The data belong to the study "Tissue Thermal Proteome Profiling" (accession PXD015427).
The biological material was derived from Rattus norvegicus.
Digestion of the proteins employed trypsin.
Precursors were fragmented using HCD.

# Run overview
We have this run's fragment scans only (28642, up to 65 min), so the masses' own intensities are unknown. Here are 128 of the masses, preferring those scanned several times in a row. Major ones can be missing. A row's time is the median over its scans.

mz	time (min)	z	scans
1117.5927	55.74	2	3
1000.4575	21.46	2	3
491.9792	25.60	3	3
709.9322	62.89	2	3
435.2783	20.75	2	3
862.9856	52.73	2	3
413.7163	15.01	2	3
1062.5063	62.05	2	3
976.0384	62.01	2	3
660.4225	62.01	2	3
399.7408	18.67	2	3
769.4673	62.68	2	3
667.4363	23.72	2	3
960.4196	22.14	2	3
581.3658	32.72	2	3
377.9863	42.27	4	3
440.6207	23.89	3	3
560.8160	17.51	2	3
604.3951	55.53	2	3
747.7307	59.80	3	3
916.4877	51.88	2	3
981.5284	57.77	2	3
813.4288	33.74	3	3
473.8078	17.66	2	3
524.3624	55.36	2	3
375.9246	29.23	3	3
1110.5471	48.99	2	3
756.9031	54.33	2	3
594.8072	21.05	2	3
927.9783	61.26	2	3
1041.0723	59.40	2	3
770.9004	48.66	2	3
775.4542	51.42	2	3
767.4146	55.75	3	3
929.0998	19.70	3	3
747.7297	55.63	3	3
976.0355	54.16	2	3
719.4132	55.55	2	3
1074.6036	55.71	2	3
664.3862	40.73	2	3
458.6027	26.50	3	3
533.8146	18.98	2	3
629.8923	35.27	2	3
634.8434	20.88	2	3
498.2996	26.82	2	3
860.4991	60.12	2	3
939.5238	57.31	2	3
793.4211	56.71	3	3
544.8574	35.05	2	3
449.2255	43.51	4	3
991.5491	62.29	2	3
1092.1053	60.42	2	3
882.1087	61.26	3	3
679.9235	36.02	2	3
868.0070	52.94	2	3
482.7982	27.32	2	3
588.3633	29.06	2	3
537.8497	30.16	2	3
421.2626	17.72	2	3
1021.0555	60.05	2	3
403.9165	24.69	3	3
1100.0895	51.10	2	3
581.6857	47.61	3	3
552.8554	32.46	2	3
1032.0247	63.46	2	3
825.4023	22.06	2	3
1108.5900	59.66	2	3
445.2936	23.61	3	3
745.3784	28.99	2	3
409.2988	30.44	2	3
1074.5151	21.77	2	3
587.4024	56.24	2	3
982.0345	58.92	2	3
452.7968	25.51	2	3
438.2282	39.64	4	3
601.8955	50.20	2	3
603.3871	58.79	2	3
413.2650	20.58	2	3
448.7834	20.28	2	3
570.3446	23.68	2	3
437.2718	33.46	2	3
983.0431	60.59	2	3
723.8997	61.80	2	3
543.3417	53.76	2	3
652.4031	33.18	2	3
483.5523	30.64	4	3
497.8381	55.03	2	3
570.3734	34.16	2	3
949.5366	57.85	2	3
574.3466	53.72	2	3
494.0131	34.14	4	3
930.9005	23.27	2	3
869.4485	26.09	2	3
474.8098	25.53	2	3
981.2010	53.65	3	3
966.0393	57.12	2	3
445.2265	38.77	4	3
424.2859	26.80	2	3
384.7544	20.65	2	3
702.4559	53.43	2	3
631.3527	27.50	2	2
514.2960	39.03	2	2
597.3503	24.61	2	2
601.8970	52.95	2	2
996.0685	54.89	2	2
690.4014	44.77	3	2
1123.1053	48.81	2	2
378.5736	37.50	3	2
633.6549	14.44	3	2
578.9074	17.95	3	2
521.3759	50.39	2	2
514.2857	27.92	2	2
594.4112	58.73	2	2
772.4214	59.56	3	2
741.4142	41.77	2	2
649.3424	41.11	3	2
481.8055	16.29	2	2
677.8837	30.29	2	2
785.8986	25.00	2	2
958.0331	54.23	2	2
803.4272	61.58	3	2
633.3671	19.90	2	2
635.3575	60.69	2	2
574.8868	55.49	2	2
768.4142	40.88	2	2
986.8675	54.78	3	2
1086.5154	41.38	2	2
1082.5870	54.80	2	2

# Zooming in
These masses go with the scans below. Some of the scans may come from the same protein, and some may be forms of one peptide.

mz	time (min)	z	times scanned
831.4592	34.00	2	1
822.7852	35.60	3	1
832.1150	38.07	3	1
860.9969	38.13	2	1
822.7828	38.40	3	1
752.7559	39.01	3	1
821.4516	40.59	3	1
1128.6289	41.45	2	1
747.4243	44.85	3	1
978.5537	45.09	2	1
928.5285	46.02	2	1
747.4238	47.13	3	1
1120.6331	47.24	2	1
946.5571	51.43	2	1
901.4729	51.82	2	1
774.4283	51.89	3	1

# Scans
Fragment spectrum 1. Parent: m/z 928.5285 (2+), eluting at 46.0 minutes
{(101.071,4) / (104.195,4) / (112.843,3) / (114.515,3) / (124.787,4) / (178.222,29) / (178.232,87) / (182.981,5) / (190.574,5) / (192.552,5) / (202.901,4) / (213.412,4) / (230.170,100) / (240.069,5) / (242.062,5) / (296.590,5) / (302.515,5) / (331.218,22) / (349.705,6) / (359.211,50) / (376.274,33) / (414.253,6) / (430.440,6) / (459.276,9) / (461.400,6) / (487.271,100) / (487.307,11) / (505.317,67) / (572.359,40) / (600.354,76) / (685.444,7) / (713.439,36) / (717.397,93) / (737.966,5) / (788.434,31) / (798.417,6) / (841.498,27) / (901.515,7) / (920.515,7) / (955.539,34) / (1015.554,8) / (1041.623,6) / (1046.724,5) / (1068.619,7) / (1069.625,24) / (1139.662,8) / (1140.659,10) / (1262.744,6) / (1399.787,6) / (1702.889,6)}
Fragment annotation: 376.27 y1+, 505.32 y2+, 717.40 y4+, 788.43 y5+, 901.52 y6+, 1015.55 y7+, 359.21 b1+, 487.27 b2+, 600.35 b3+, 713.44 b4+, 841.50 b5+, 955.54 b6+, 1068.62 b7+, 1139.66 b8+, 487.31 y2-H2O+, 331.22 a1+, 459.28 a2+, 572.36 a3+, 685.44 a4+, 101.07 immonium Q, 230.17 whole tag, 1140.66 b8+ isotope
Best candidate: [TMT6plex]-EQLIQNLAPDEK[TMT6plex], probability 99%
Protein: L-lactate dehydrogenase C chain (Ldhc, P19629)

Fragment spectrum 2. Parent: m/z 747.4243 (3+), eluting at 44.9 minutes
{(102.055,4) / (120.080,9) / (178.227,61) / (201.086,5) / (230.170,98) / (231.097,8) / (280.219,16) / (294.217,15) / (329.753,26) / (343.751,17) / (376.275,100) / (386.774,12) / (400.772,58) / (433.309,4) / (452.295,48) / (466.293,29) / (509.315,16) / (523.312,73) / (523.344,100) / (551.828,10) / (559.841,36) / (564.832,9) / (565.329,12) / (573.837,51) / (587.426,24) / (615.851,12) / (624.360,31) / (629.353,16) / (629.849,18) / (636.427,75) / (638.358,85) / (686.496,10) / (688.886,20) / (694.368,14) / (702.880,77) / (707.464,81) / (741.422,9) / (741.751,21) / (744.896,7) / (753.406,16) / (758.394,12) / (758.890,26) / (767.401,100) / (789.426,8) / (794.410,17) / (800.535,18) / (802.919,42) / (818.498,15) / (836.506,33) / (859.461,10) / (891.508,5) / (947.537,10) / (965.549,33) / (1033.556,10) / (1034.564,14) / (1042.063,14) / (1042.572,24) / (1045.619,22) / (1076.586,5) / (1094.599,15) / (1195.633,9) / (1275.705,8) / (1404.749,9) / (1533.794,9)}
Fragment annotation: 376.28 y1+, 523.34 y2+, 636.43 y3+, 707.46 y4+, 836.51 y5+, 965.55 y6+, 1094.60 y7+, 1195.63 y8+, 587.43 b1+, 294.22 b1++, 686.50 b2+, 343.75 b2++, 800.54 b3+, 400.77 b3++, 466.29 b4++, 1045.62 b5+, 523.31 b5++, 573.84 b6++, 1275.71 b7+, 638.36 b7++, 1404.75 b8+, 702.88 b8++, 1533.79 b9+, 767.40 b9++, 802.92 b10++, 859.46 b11++, 818.50 y5-H2O+, 947.54 y6-H2O+, 1076.59 y7-H2O+, 564.83 b6-H2O++, 565.33 b6-NH3++, 629.35 b7-H2O++, 629.85 b7-NH3++, 694.37 b8-NH3++, 758.39 b9-H2O++, 758.89 b9-NH3++, 794.41 b10-NH3++, 741.42 prec-H2O+++, 741.75 prec-NH3+++, 201.09 int EA, 231.10 int TE, 102.06 immonium E, 120.08 immonium F, 230.17 whole tag
Best candidate: [TMT6plex]-K[TMT6plex]VNMNTEEEALFK[TMT6plex], probability 99%
Protein: L-lactate dehydrogenase C chain (Ldhc, P19629)

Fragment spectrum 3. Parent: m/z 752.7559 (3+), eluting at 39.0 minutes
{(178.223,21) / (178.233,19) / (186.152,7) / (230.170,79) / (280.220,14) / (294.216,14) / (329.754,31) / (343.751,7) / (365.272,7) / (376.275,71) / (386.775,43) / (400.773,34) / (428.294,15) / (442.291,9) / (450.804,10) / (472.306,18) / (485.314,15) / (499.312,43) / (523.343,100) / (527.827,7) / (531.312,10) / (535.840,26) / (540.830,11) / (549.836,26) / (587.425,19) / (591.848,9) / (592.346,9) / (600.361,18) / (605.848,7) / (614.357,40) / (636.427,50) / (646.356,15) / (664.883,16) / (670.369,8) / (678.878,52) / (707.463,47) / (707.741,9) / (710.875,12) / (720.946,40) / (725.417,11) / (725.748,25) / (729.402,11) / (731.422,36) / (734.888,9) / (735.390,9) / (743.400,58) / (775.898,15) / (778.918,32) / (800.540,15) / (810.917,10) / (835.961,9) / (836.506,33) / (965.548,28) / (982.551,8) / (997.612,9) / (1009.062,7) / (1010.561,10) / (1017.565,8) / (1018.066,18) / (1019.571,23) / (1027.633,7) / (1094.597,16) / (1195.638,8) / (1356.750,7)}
Against scan 2, the neutral mass is about 15.99 Da heavier. The peaks in common include scan 2's y1+, y2+, y3+, y4+, y5+, y6+, y7+ and y8+. Moved by the same mass, divided by the ion's charge: scan 2's b5++ to 531.31, b7++ to 646.36, b8++ to 710.88, b10++ to 810.92.
Fragment annotation: 376.28 y1+, 523.34 y2+, 636.43 y3+, 707.46 y4+, 836.51 y5+, 965.55 y6+, 1094.60 y7+, 1195.64 y8+, 587.43 b1+, 294.22 b1++, 343.75 b2++, 800.54 b3+, 400.77 b3++, 531.31 b5++, 646.36 b7++, 710.88 b8++, 810.92 b10++, 997.61 b5-CH4SO+, 1356.75 b8-CH4SO+, 731.42 prec-CH4SO+++, 230.17 whole tag
Best candidate: [TMT6plex]-K[TMT6plex]VNM[Oxidation]NTEEEALFK[TMT6plex], probability 99%
Protein: L-lactate dehydrogenase C chain (Ldhc, P19629)

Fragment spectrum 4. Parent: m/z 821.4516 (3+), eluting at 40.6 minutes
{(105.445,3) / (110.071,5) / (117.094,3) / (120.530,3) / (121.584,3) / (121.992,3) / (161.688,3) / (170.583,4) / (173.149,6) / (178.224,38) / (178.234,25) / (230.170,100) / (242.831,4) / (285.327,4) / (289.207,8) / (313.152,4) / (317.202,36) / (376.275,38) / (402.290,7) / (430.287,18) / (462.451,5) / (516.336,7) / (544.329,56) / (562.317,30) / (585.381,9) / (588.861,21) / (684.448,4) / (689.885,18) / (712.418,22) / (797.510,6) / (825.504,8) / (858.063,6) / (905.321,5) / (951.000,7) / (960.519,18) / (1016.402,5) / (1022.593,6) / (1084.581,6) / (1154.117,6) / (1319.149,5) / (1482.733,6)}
Fragment annotation: 376.28 y1+, 588.86 y5++, 689.89 y7++, 317.20 b1+, 430.29 b2+, 544.33 b3+, 712.42 b5+, 825.50 b6+, 1084.58 b9+, 951.00 b14++, 289.21 a1+, 402.29 a2+, 516.34 a3+, 797.51 a6+, 230.17 whole tag
Best candidate: [TMT6plex]-SLNPAIGSDSDK[TMT6plex]EQWK[TMT6plex], probability 95%
Protein: L-lactate dehydrogenase C chain (Ldhc, P19629)

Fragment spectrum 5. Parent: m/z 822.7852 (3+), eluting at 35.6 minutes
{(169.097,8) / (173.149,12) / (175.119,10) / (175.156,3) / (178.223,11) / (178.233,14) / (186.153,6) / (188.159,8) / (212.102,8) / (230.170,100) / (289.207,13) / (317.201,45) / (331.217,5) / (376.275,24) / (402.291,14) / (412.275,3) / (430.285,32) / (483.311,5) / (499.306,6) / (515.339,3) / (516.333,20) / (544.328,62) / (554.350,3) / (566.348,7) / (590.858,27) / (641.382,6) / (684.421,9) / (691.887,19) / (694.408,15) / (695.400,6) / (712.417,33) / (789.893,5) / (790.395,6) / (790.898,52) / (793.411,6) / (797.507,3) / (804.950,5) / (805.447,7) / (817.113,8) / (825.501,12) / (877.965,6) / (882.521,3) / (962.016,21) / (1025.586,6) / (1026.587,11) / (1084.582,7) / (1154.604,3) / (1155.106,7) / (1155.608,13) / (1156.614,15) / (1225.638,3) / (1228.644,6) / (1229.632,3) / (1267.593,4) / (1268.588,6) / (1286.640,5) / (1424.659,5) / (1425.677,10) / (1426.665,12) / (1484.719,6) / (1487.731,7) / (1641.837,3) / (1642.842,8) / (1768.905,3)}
Against scan 4, the neutral mass is about 4.00 Da heavier. The peaks in common include scan 4's b1+, b2+, b3+, b5+, b6+, b9+ and y1+. Moved by the same mass, divided by the ion's charge: scan 4's y5++ to 590.86, y7++ to 691.89.
Fragment annotation: 376.28 y1+, 566.35 y2+, 694.41 y3+, 590.86 y5++, 691.89 y7++, 1641.84 y10+, 877.97 y11++, 962.02 y13++, 317.20 b1+, 430.29 b2+, 544.33 b3+, 641.38 b4+, 712.42 b5+, 825.50 b6+, 882.52 b7+, 1084.58 b9+, 1286.64 b11+, 805.45 y4-H2O+, 412.28 b2-H2O+, 289.21 a1+, 402.29 a2+, 516.33 a3+, 684.42 a5+, 797.51 a6+, 817.11 prec-NH3+++, 169.10 int PA, 212.10 int NP, 230.17 whole tag
Best candidate: [TMT6plex]-SLNPAIGSDSDK[TMT6plex]EQW[Trp->Kynurenin]K[TMT6plex], probability 90%
Protein: L-lactate dehydrogenase C chain (Ldhc, P19629)

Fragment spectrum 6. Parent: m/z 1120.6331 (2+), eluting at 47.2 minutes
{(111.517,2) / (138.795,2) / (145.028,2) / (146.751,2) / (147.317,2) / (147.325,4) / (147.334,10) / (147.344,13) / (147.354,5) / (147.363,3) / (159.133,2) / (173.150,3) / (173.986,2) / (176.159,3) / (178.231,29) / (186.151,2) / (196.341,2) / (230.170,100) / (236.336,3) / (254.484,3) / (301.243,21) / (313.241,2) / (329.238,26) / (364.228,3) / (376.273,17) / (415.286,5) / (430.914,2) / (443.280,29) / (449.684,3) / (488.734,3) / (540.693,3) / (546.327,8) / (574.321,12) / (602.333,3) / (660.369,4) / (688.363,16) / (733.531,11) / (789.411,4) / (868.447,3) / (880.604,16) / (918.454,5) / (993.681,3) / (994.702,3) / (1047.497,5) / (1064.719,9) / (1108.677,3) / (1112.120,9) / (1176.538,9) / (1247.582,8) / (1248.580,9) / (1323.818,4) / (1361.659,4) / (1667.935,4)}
Fragment annotation: 376.27 y1+, 733.53 y2+, 880.60 y3+, 993.68 y4+, 1064.72 y5+, 329.24 b1+, 443.28 b2+, 574.32 b3+, 688.36 b4+, 789.41 b5+, 918.45 b6+, 1047.50 b7+, 1176.54 b8+, 1247.58 b9+, 301.24 a1+, 415.29 a2+, 546.33 a3+, 660.37 a4+, 1112.12 prec-NH3++, 230.17 whole tag, 1248.58 b9+ isotope
Best candidate: [TMT6plex]-VNMNTEEEALFK[TMT6plex]K[TMT6plex], probability 99%
Protein: L-lactate dehydrogenase C chain (Ldhc, P19629)

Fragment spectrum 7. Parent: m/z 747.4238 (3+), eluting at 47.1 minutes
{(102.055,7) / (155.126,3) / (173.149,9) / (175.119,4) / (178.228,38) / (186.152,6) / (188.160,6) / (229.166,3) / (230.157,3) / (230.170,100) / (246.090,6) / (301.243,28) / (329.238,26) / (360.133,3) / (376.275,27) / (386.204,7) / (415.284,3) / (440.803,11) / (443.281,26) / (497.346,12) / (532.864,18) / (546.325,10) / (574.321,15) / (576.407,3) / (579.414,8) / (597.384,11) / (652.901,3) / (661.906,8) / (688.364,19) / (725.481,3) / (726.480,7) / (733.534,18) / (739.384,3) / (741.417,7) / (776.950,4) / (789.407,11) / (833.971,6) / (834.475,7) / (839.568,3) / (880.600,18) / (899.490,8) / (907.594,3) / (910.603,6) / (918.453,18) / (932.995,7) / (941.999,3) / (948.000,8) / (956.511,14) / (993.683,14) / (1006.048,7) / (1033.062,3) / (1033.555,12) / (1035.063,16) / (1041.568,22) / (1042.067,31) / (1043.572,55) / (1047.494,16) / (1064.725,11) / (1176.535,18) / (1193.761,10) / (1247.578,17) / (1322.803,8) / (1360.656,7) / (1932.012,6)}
The same neutral mass as scan 6, in a different charge state and at about the same time. The peaks in common include that scan's b7+, b8+, b9+, y1+, y2+, y3+, y4+ and y5+.
Fragment annotation: 376.28 y1+, 733.53 y2+, 880.60 y3+, 440.80 y3++, 993.68 y4+, 497.35 y4++, 1064.73 y5+, 532.86 y5++, 1193.76 y6+, 597.38 y6++, 1322.80 y7+, 661.91 y7++, 776.95 y9++, 833.97 y10++, 899.49 y11++, 956.51 y12++, 329.24 b1+, 443.28 b2+, 574.32 b3+, 688.36 b4+, 789.41 b5+, 918.45 b6+, 1047.49 b7+, 1176.54 b8+, 1247.58 b9+, 1360.66 b10+, 933.00 b12++, 652.90 y7-H2O++, 948.00 y12-NH3++, 301.24 a1+, 415.28 a2+, 546.33 a3+, 741.42 prec-H2O+++, 246.09 int NM, 360.13 int NMN, 102.06 immonium E, 230.17 whole tag, 834.48 y10++ isotope
Best candidate: [TMT6plex]-VNMNTEEEALFK[TMT6plex]K[TMT6plex], probability 99%
Protein: L-lactate dehydrogenase C chain (Ldhc, P19629)

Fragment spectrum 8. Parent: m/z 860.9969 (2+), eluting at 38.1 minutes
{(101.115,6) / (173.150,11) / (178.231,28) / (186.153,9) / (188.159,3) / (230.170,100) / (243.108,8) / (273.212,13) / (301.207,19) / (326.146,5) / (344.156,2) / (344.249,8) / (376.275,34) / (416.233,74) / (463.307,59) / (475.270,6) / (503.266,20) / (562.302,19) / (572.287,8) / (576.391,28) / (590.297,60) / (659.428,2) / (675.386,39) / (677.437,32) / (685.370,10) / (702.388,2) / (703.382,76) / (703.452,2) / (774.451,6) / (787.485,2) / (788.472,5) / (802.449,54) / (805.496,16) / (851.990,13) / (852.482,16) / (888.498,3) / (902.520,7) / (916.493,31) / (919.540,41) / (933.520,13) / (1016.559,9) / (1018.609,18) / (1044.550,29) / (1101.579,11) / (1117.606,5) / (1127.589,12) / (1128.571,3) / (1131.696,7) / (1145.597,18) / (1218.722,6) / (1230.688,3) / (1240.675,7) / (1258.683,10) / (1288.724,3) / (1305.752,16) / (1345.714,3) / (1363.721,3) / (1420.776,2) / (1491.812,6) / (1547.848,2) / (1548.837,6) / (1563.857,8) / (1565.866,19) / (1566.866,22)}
Fragment annotation: 376.28 y1+, 463.31 y2+, 576.39 y3+, 677.44 y4+, 805.50 y5+, 919.54 y6+, 1018.61 y7+, 1131.70 y8+, 1218.72 y9+, 1305.75 y10+, 1420.78 y11+, 301.21 b1+, 416.23 b2+, 503.27 b3+, 590.30 b4+, 703.38 b5+, 802.45 b6+, 916.49 b7+, 1044.55 b8+, 1145.60 b9+, 1258.68 b10+, 1345.71 b11+, 659.43 y4-H2O+, 787.49 y5-H2O+, 788.47 y5-NH3+, 902.52 y6-NH3+, 1288.72 y10-NH3+, 702.39 y11-NH3++, 572.29 b4-H2O+, 685.37 b5-H2O+, 1127.59 b9-H2O+, 1128.57 b9-NH3+, 1240.68 b10-H2O+, 273.21 a1+, 475.27 a3+, 562.30 a4+, 675.39 a5+, 774.45 a6+, 888.50 a7+, 1016.56 a8+, 1117.61 a9+, 1230.69 a10+, 851.99 prec-H2O++, 852.48 prec-NH3++, 243.11 int NQ, 326.15 int NQT-H2O, 344.16 int NQT, 230.17 whole tag
Best candidate: [TMT6plex]-ADSSLVNQTISK[TMT6plex], probability 99%
Protein: Coiled-coil domain-containing protein 91 (Ccdc91, Q6AY97)

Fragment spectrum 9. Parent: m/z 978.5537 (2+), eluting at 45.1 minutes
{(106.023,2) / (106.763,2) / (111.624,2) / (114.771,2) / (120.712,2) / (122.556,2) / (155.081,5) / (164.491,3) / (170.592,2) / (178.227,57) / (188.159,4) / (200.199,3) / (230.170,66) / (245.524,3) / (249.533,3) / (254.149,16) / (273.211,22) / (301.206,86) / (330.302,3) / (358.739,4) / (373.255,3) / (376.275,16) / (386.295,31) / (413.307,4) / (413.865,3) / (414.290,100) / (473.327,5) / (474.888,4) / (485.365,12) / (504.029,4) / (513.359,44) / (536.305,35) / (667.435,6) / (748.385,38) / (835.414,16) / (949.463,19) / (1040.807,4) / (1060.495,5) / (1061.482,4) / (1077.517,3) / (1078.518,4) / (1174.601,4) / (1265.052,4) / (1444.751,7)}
Fragment annotation: 376.28 y1+, 536.31 y2+, 748.39 y4+, 835.41 y5+, 949.46 y6+, 1077.52 y7+, 301.21 b1+, 414.29 b2+, 513.36 b3+, 667.44 b5+, 1060.50 y7-NH3+, 273.21 a1+, 386.30 a2+, 485.37 a3+, 155.08 int PG, 254.15 int VPG, 230.17 whole tag, 1078.52 y7+ isotope
Best candidate: [TMT6plex]-AIVPGVIQNSPDC[Carbamidomethyl]K[TMT6plex], probability 99%
Protein: L-lactate dehydrogenase C chain (Ldhc, P19629)

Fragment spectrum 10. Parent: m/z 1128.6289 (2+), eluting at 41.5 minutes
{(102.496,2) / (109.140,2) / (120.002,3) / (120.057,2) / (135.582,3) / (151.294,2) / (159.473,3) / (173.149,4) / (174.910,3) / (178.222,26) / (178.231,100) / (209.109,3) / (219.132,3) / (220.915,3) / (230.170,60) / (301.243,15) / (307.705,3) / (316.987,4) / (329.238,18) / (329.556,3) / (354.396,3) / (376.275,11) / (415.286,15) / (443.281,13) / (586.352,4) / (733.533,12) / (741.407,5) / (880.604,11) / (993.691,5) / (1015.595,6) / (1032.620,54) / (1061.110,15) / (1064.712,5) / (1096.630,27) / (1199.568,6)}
Compared with scan 6, this peptide measures about 15.99 Da heavier. Recurring here: scan 6's b1+, b2+, y1+, y2+, y3+, y4+ and y5+.
Fragment annotation: 376.28 y1+, 733.53 y2+, 880.60 y3+, 993.69 y4+, 1064.71 y5+, 329.24 b1+, 443.28 b2+, 741.41 b5-CH4SO+, 1199.57 b9-CH4SO+, 301.24 a1+, 415.29 a2+, 1096.63 prec-CH4SO++, 230.17 whole tag
Best candidate: [TMT6plex]-VNM[Oxidation]NTEEEALFK[TMT6plex]K[TMT6plex], probability 99%
Protein: L-lactate dehydrogenase C chain (Ldhc, P19629)

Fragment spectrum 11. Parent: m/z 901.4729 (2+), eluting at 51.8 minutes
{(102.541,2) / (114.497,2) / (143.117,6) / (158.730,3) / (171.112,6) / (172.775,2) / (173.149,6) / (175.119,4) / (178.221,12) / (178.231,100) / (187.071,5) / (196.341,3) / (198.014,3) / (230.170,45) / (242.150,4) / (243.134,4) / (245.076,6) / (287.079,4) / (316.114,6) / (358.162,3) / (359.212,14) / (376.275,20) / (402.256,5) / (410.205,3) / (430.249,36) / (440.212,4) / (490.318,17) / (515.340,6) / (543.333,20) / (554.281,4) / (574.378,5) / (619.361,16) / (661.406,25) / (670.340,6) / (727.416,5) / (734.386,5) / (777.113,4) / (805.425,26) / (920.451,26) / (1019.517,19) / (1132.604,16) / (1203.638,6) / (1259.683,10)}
Fragment annotation: 376.28 y1+, 490.32 y2+, 619.36 y3+, 734.39 y4+, 805.43 y5+, 920.45 y6+, 1019.52 y7+, 1132.60 y8+, 1203.64 y9+, 171.11 b2+, 242.15 b3+, 670.34 b7+, 143.12 a2+, 316.11 int ADE, 358.16 int DEL, 230.17 whole tag
Best candidate: GLADELALVDADENK[TMT6plex], probability 99%
Protein: L-lactate dehydrogenase C chain (Ldhc, P19629)

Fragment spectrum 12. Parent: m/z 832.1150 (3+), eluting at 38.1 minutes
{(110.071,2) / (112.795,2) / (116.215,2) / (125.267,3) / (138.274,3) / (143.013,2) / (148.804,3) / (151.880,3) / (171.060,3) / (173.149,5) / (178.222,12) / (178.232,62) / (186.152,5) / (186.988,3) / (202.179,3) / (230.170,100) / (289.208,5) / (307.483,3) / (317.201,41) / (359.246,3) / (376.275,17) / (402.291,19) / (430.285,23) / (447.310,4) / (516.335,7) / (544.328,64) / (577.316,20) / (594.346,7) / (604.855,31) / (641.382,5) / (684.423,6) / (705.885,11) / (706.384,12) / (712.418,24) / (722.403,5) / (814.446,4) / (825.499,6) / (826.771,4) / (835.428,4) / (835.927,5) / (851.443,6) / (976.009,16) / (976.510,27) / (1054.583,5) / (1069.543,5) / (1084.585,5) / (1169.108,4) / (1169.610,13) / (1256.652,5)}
Relative to scan 4, this peptide measures about 31.99 Da heavier. The peaks in common include that scan's b1+, b2+, b3+, b5+, b6+, b9+ and y1+. Moved by the same mass, divided by the ion's charge: scan 4's y5++ to 604.86, y7++ to 705.89.
Fragment annotation: 376.28 y1+, 594.35 y2+, 722.40 y3+, 851.44 y4+, 604.86 y5++, 705.89 y7++, 835.43 y10++, 976.01 y13++, 317.20 b1+, 430.29 b2+, 544.33 b3+, 641.38 b4+, 712.42 b5+, 825.50 b6+, 1084.59 b9+, 359.25 y1-NH3+, 577.32 y2-NH3+, 289.21 a1+, 402.29 a2+, 516.34 a3+, 684.42 a5+, 230.17 whole tag, 706.38 y7++ isotope, 835.93 y10++ isotope, 976.51 y13++ isotope
Best candidate: [TMT6plex]-SLNPAIGSDSDK[TMT6plex]EQW[Dioxidation]K[TMT6plex], probability 90%
Protein: L-lactate dehydrogenase C chain (Ldhc, P19629)

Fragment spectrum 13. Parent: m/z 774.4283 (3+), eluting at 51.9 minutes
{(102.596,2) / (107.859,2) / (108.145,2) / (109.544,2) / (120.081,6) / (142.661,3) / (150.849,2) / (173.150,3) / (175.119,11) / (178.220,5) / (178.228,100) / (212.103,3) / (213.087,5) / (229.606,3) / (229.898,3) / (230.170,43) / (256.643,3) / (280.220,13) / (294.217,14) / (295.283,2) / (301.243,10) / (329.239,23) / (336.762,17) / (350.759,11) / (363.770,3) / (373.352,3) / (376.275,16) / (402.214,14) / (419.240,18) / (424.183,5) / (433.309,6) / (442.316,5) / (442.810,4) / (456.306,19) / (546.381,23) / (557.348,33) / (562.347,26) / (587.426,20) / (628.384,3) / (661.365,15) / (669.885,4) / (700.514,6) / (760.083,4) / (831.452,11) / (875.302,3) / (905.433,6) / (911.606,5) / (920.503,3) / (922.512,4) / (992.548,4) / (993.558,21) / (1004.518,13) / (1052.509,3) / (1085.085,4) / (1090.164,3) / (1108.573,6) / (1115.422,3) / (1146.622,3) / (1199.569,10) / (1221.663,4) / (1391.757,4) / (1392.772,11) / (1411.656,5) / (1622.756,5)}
Fragment annotation: no assignments
Best candidate: no confident match
A peptide near this m/z would explain some peaks: [TMT6plex]-K[TMT6plex]IPNPDFFEDLEPFR, charge 3, m/z 774.76; its peaks: 175.12 y1+, 419.24 y3+, 661.37 y5+, 700.51 b2+, 905.43 y7+, 911.61 b4+, 1052.51 y8+, 1199.57 y9+, 1411.66 y11+, 1622.76 y13+

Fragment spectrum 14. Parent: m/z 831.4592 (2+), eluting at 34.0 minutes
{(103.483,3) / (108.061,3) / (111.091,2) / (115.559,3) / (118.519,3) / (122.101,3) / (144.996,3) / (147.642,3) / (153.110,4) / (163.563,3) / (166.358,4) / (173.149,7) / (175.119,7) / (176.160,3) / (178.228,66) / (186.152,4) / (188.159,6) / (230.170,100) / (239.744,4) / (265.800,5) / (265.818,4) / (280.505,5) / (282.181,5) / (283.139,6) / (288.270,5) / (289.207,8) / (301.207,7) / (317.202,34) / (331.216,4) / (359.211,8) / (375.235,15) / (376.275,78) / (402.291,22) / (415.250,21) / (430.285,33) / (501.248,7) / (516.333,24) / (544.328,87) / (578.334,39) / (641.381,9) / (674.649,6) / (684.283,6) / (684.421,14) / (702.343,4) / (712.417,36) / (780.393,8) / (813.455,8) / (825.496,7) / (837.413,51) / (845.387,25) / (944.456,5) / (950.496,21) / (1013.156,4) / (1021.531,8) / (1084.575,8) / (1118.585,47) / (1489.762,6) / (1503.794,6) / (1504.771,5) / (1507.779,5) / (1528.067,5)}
Relative to scan 4, this peptide measures about 800.43 Da lighter. Shared peaks include that scan's b1+, b2+, b3+, b5+, b6+, b9+ and y1+.
Fragment annotation: 376.28 y1+, 578.33 y3+, 780.39 y5+, 837.41 y6+, 950.50 y7+, 1021.53 y8+, 1118.59 y9+, 317.20 b1+, 430.29 b2+, 544.33 b3+, 641.38 b4+, 712.42 b5+, 825.50 b6+, 1084.58 b9+, 289.21 a1+, 402.29 a2+, 516.33 a3+, 684.42 a5+, 282.18 int PAI, 283.14 int NPA, 230.17 whole tag
Best candidate: [TMT6plex]-SLNPAIGSDSDK[TMT6plex], probability 99%
Protein: L-lactate dehydrogenase C chain (Ldhc, P19629)

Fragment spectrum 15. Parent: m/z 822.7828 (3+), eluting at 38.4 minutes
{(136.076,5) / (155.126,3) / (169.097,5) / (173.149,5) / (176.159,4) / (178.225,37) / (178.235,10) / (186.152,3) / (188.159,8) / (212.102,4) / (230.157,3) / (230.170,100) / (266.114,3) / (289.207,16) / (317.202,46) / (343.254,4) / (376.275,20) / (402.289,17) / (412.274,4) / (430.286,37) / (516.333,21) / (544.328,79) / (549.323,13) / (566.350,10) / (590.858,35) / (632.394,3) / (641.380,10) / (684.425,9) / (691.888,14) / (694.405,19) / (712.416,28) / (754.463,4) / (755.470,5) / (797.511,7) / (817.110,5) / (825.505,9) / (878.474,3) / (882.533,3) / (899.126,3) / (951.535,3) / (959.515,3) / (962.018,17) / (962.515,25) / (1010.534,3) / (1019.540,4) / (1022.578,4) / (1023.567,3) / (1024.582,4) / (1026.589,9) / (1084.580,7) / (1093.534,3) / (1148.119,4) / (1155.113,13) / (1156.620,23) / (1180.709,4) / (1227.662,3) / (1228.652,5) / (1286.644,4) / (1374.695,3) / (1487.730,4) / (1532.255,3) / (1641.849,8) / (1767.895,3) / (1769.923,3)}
The same precursor as scan 5, but 3 min later. Shared peaks include scan 5's b11+, y1+, y2+, y3+, y5++, y7++, y10+ and y13++.
Fragment annotation: 376.28 y1+, 566.35 y2+, 694.41 y3+, 1180.71 y5+, 590.86 y5++, 691.89 y7++, 1641.85 y10+, 962.02 y13++, 317.20 b1+, 430.29 b2+, 544.33 b3+, 641.38 b4+, 712.42 b5+, 825.51 b6+, 1084.58 b9+, 1286.64 b11+, 549.32 y2-NH3+, 412.27 b2-H2O+, 289.21 a1+, 402.29 a2+, 516.33 a3+, 684.43 a5+, 797.51 a6+, 817.11 prec-NH3+++, 169.10 int PA, 212.10 int NP, 230.17 whole tag, 962.52 y13++ isotope
Best candidate: [TMT6plex]-SLNPAIGSDSDK[TMT6plex]EQW[Trp->Kynurenin]K[TMT6plex], probability 90%
Protein: L-lactate dehydrogenase C chain (Ldhc, P19629)

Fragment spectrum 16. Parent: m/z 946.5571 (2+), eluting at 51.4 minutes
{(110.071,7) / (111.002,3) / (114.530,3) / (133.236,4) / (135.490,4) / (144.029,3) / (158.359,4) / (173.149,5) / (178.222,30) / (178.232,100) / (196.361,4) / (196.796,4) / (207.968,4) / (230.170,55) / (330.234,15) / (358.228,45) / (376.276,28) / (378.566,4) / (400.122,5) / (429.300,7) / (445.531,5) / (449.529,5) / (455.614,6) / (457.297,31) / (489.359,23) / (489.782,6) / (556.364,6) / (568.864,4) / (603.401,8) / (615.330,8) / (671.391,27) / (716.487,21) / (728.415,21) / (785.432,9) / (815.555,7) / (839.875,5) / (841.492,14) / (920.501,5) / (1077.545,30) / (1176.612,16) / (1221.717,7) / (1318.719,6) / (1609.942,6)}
Fragment annotation: 376.28 y1+, 489.36 y2+, 603.40 y3+, 716.49 y4+, 815.56 y5+, 1221.72 y9+, 358.23 b1+, 457.30 b2+, 556.36 b3+, 671.39 b4+, 728.42 b5+, 785.43 b6+, 1077.55 b8+, 1176.61 b9+, 1318.72 y10-H2O+, 330.23 a1+, 429.30 a2+, 230.17 whole tag
Best candidate: [TMT6plex]-QVVDGGYEVLNLK[TMT6plex], probability 90%
Protein: L-lactate dehydrogenase C chain (Ldhc, P19629)

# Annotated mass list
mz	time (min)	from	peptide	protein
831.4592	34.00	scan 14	[TMT6plex]-SLNPAIGSDSDK[TMT6plex]	Ldhc
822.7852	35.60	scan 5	[TMT6plex]-SLNPAIGSDSDK[TMT6plex]EQW[Trp->Kynurenin]K[TMT6plex]	Ldhc
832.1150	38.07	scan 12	[TMT6plex]-SLNPAIGSDSDK[TMT6plex]EQW[Dioxidation]K[TMT6plex]	Ldhc
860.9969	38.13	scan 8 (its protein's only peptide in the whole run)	[TMT6plex]-ADSSLVNQTISK[TMT6plex]	Ccdc91 (rests on one peptide)
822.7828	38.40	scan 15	[TMT6plex]-SLNPAIGSDSDK[TMT6plex]EQW[Trp->Kynurenin]K[TMT6plex]	Ldhc
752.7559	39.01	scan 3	[TMT6plex]-K[TMT6plex]VNM[Oxidation]NTEEEALFK[TMT6plex]	Ldhc
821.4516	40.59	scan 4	[TMT6plex]-SLNPAIGSDSDK[TMT6plex]EQWK[TMT6plex]	Ldhc
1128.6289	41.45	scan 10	[TMT6plex]-VNM[Oxidation]NTEEEALFK[TMT6plex]K[TMT6plex]	Ldhc
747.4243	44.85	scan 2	[TMT6plex]-K[TMT6plex]VNMNTEEEALFK[TMT6plex]	Ldhc
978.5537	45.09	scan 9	[TMT6plex]-AIVPGVIQNSPDC[Carbamidomethyl]K[TMT6plex]	Ldhc
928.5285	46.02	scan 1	[TMT6plex]-EQLIQNLAPDEK[TMT6plex]	Ldhc
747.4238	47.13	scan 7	[TMT6plex]-VNMNTEEEALFK[TMT6plex]K[TMT6plex]	Ldhc
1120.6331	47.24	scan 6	[TMT6plex]-VNMNTEEEALFK[TMT6plex]K[TMT6plex]	Ldhc
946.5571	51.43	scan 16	[TMT6plex]-QVVDGGYEVLNLK[TMT6plex]	Ldhc
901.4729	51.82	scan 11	GLADELALVDADENK[TMT6plex]	Ldhc
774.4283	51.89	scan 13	not assigned	-

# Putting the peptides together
- Scans 1, 2, 3, 4, 5, 6, 7, 9, 10, 11, 12, 14, 15 and 16: 8 peptides of L-lactate dehydrogenase C chain (Ldhc, P19629). These scans cover residues 6-17, 43-57, 119-132, 213-228, 233-245 and 305-318 of its 332 residues.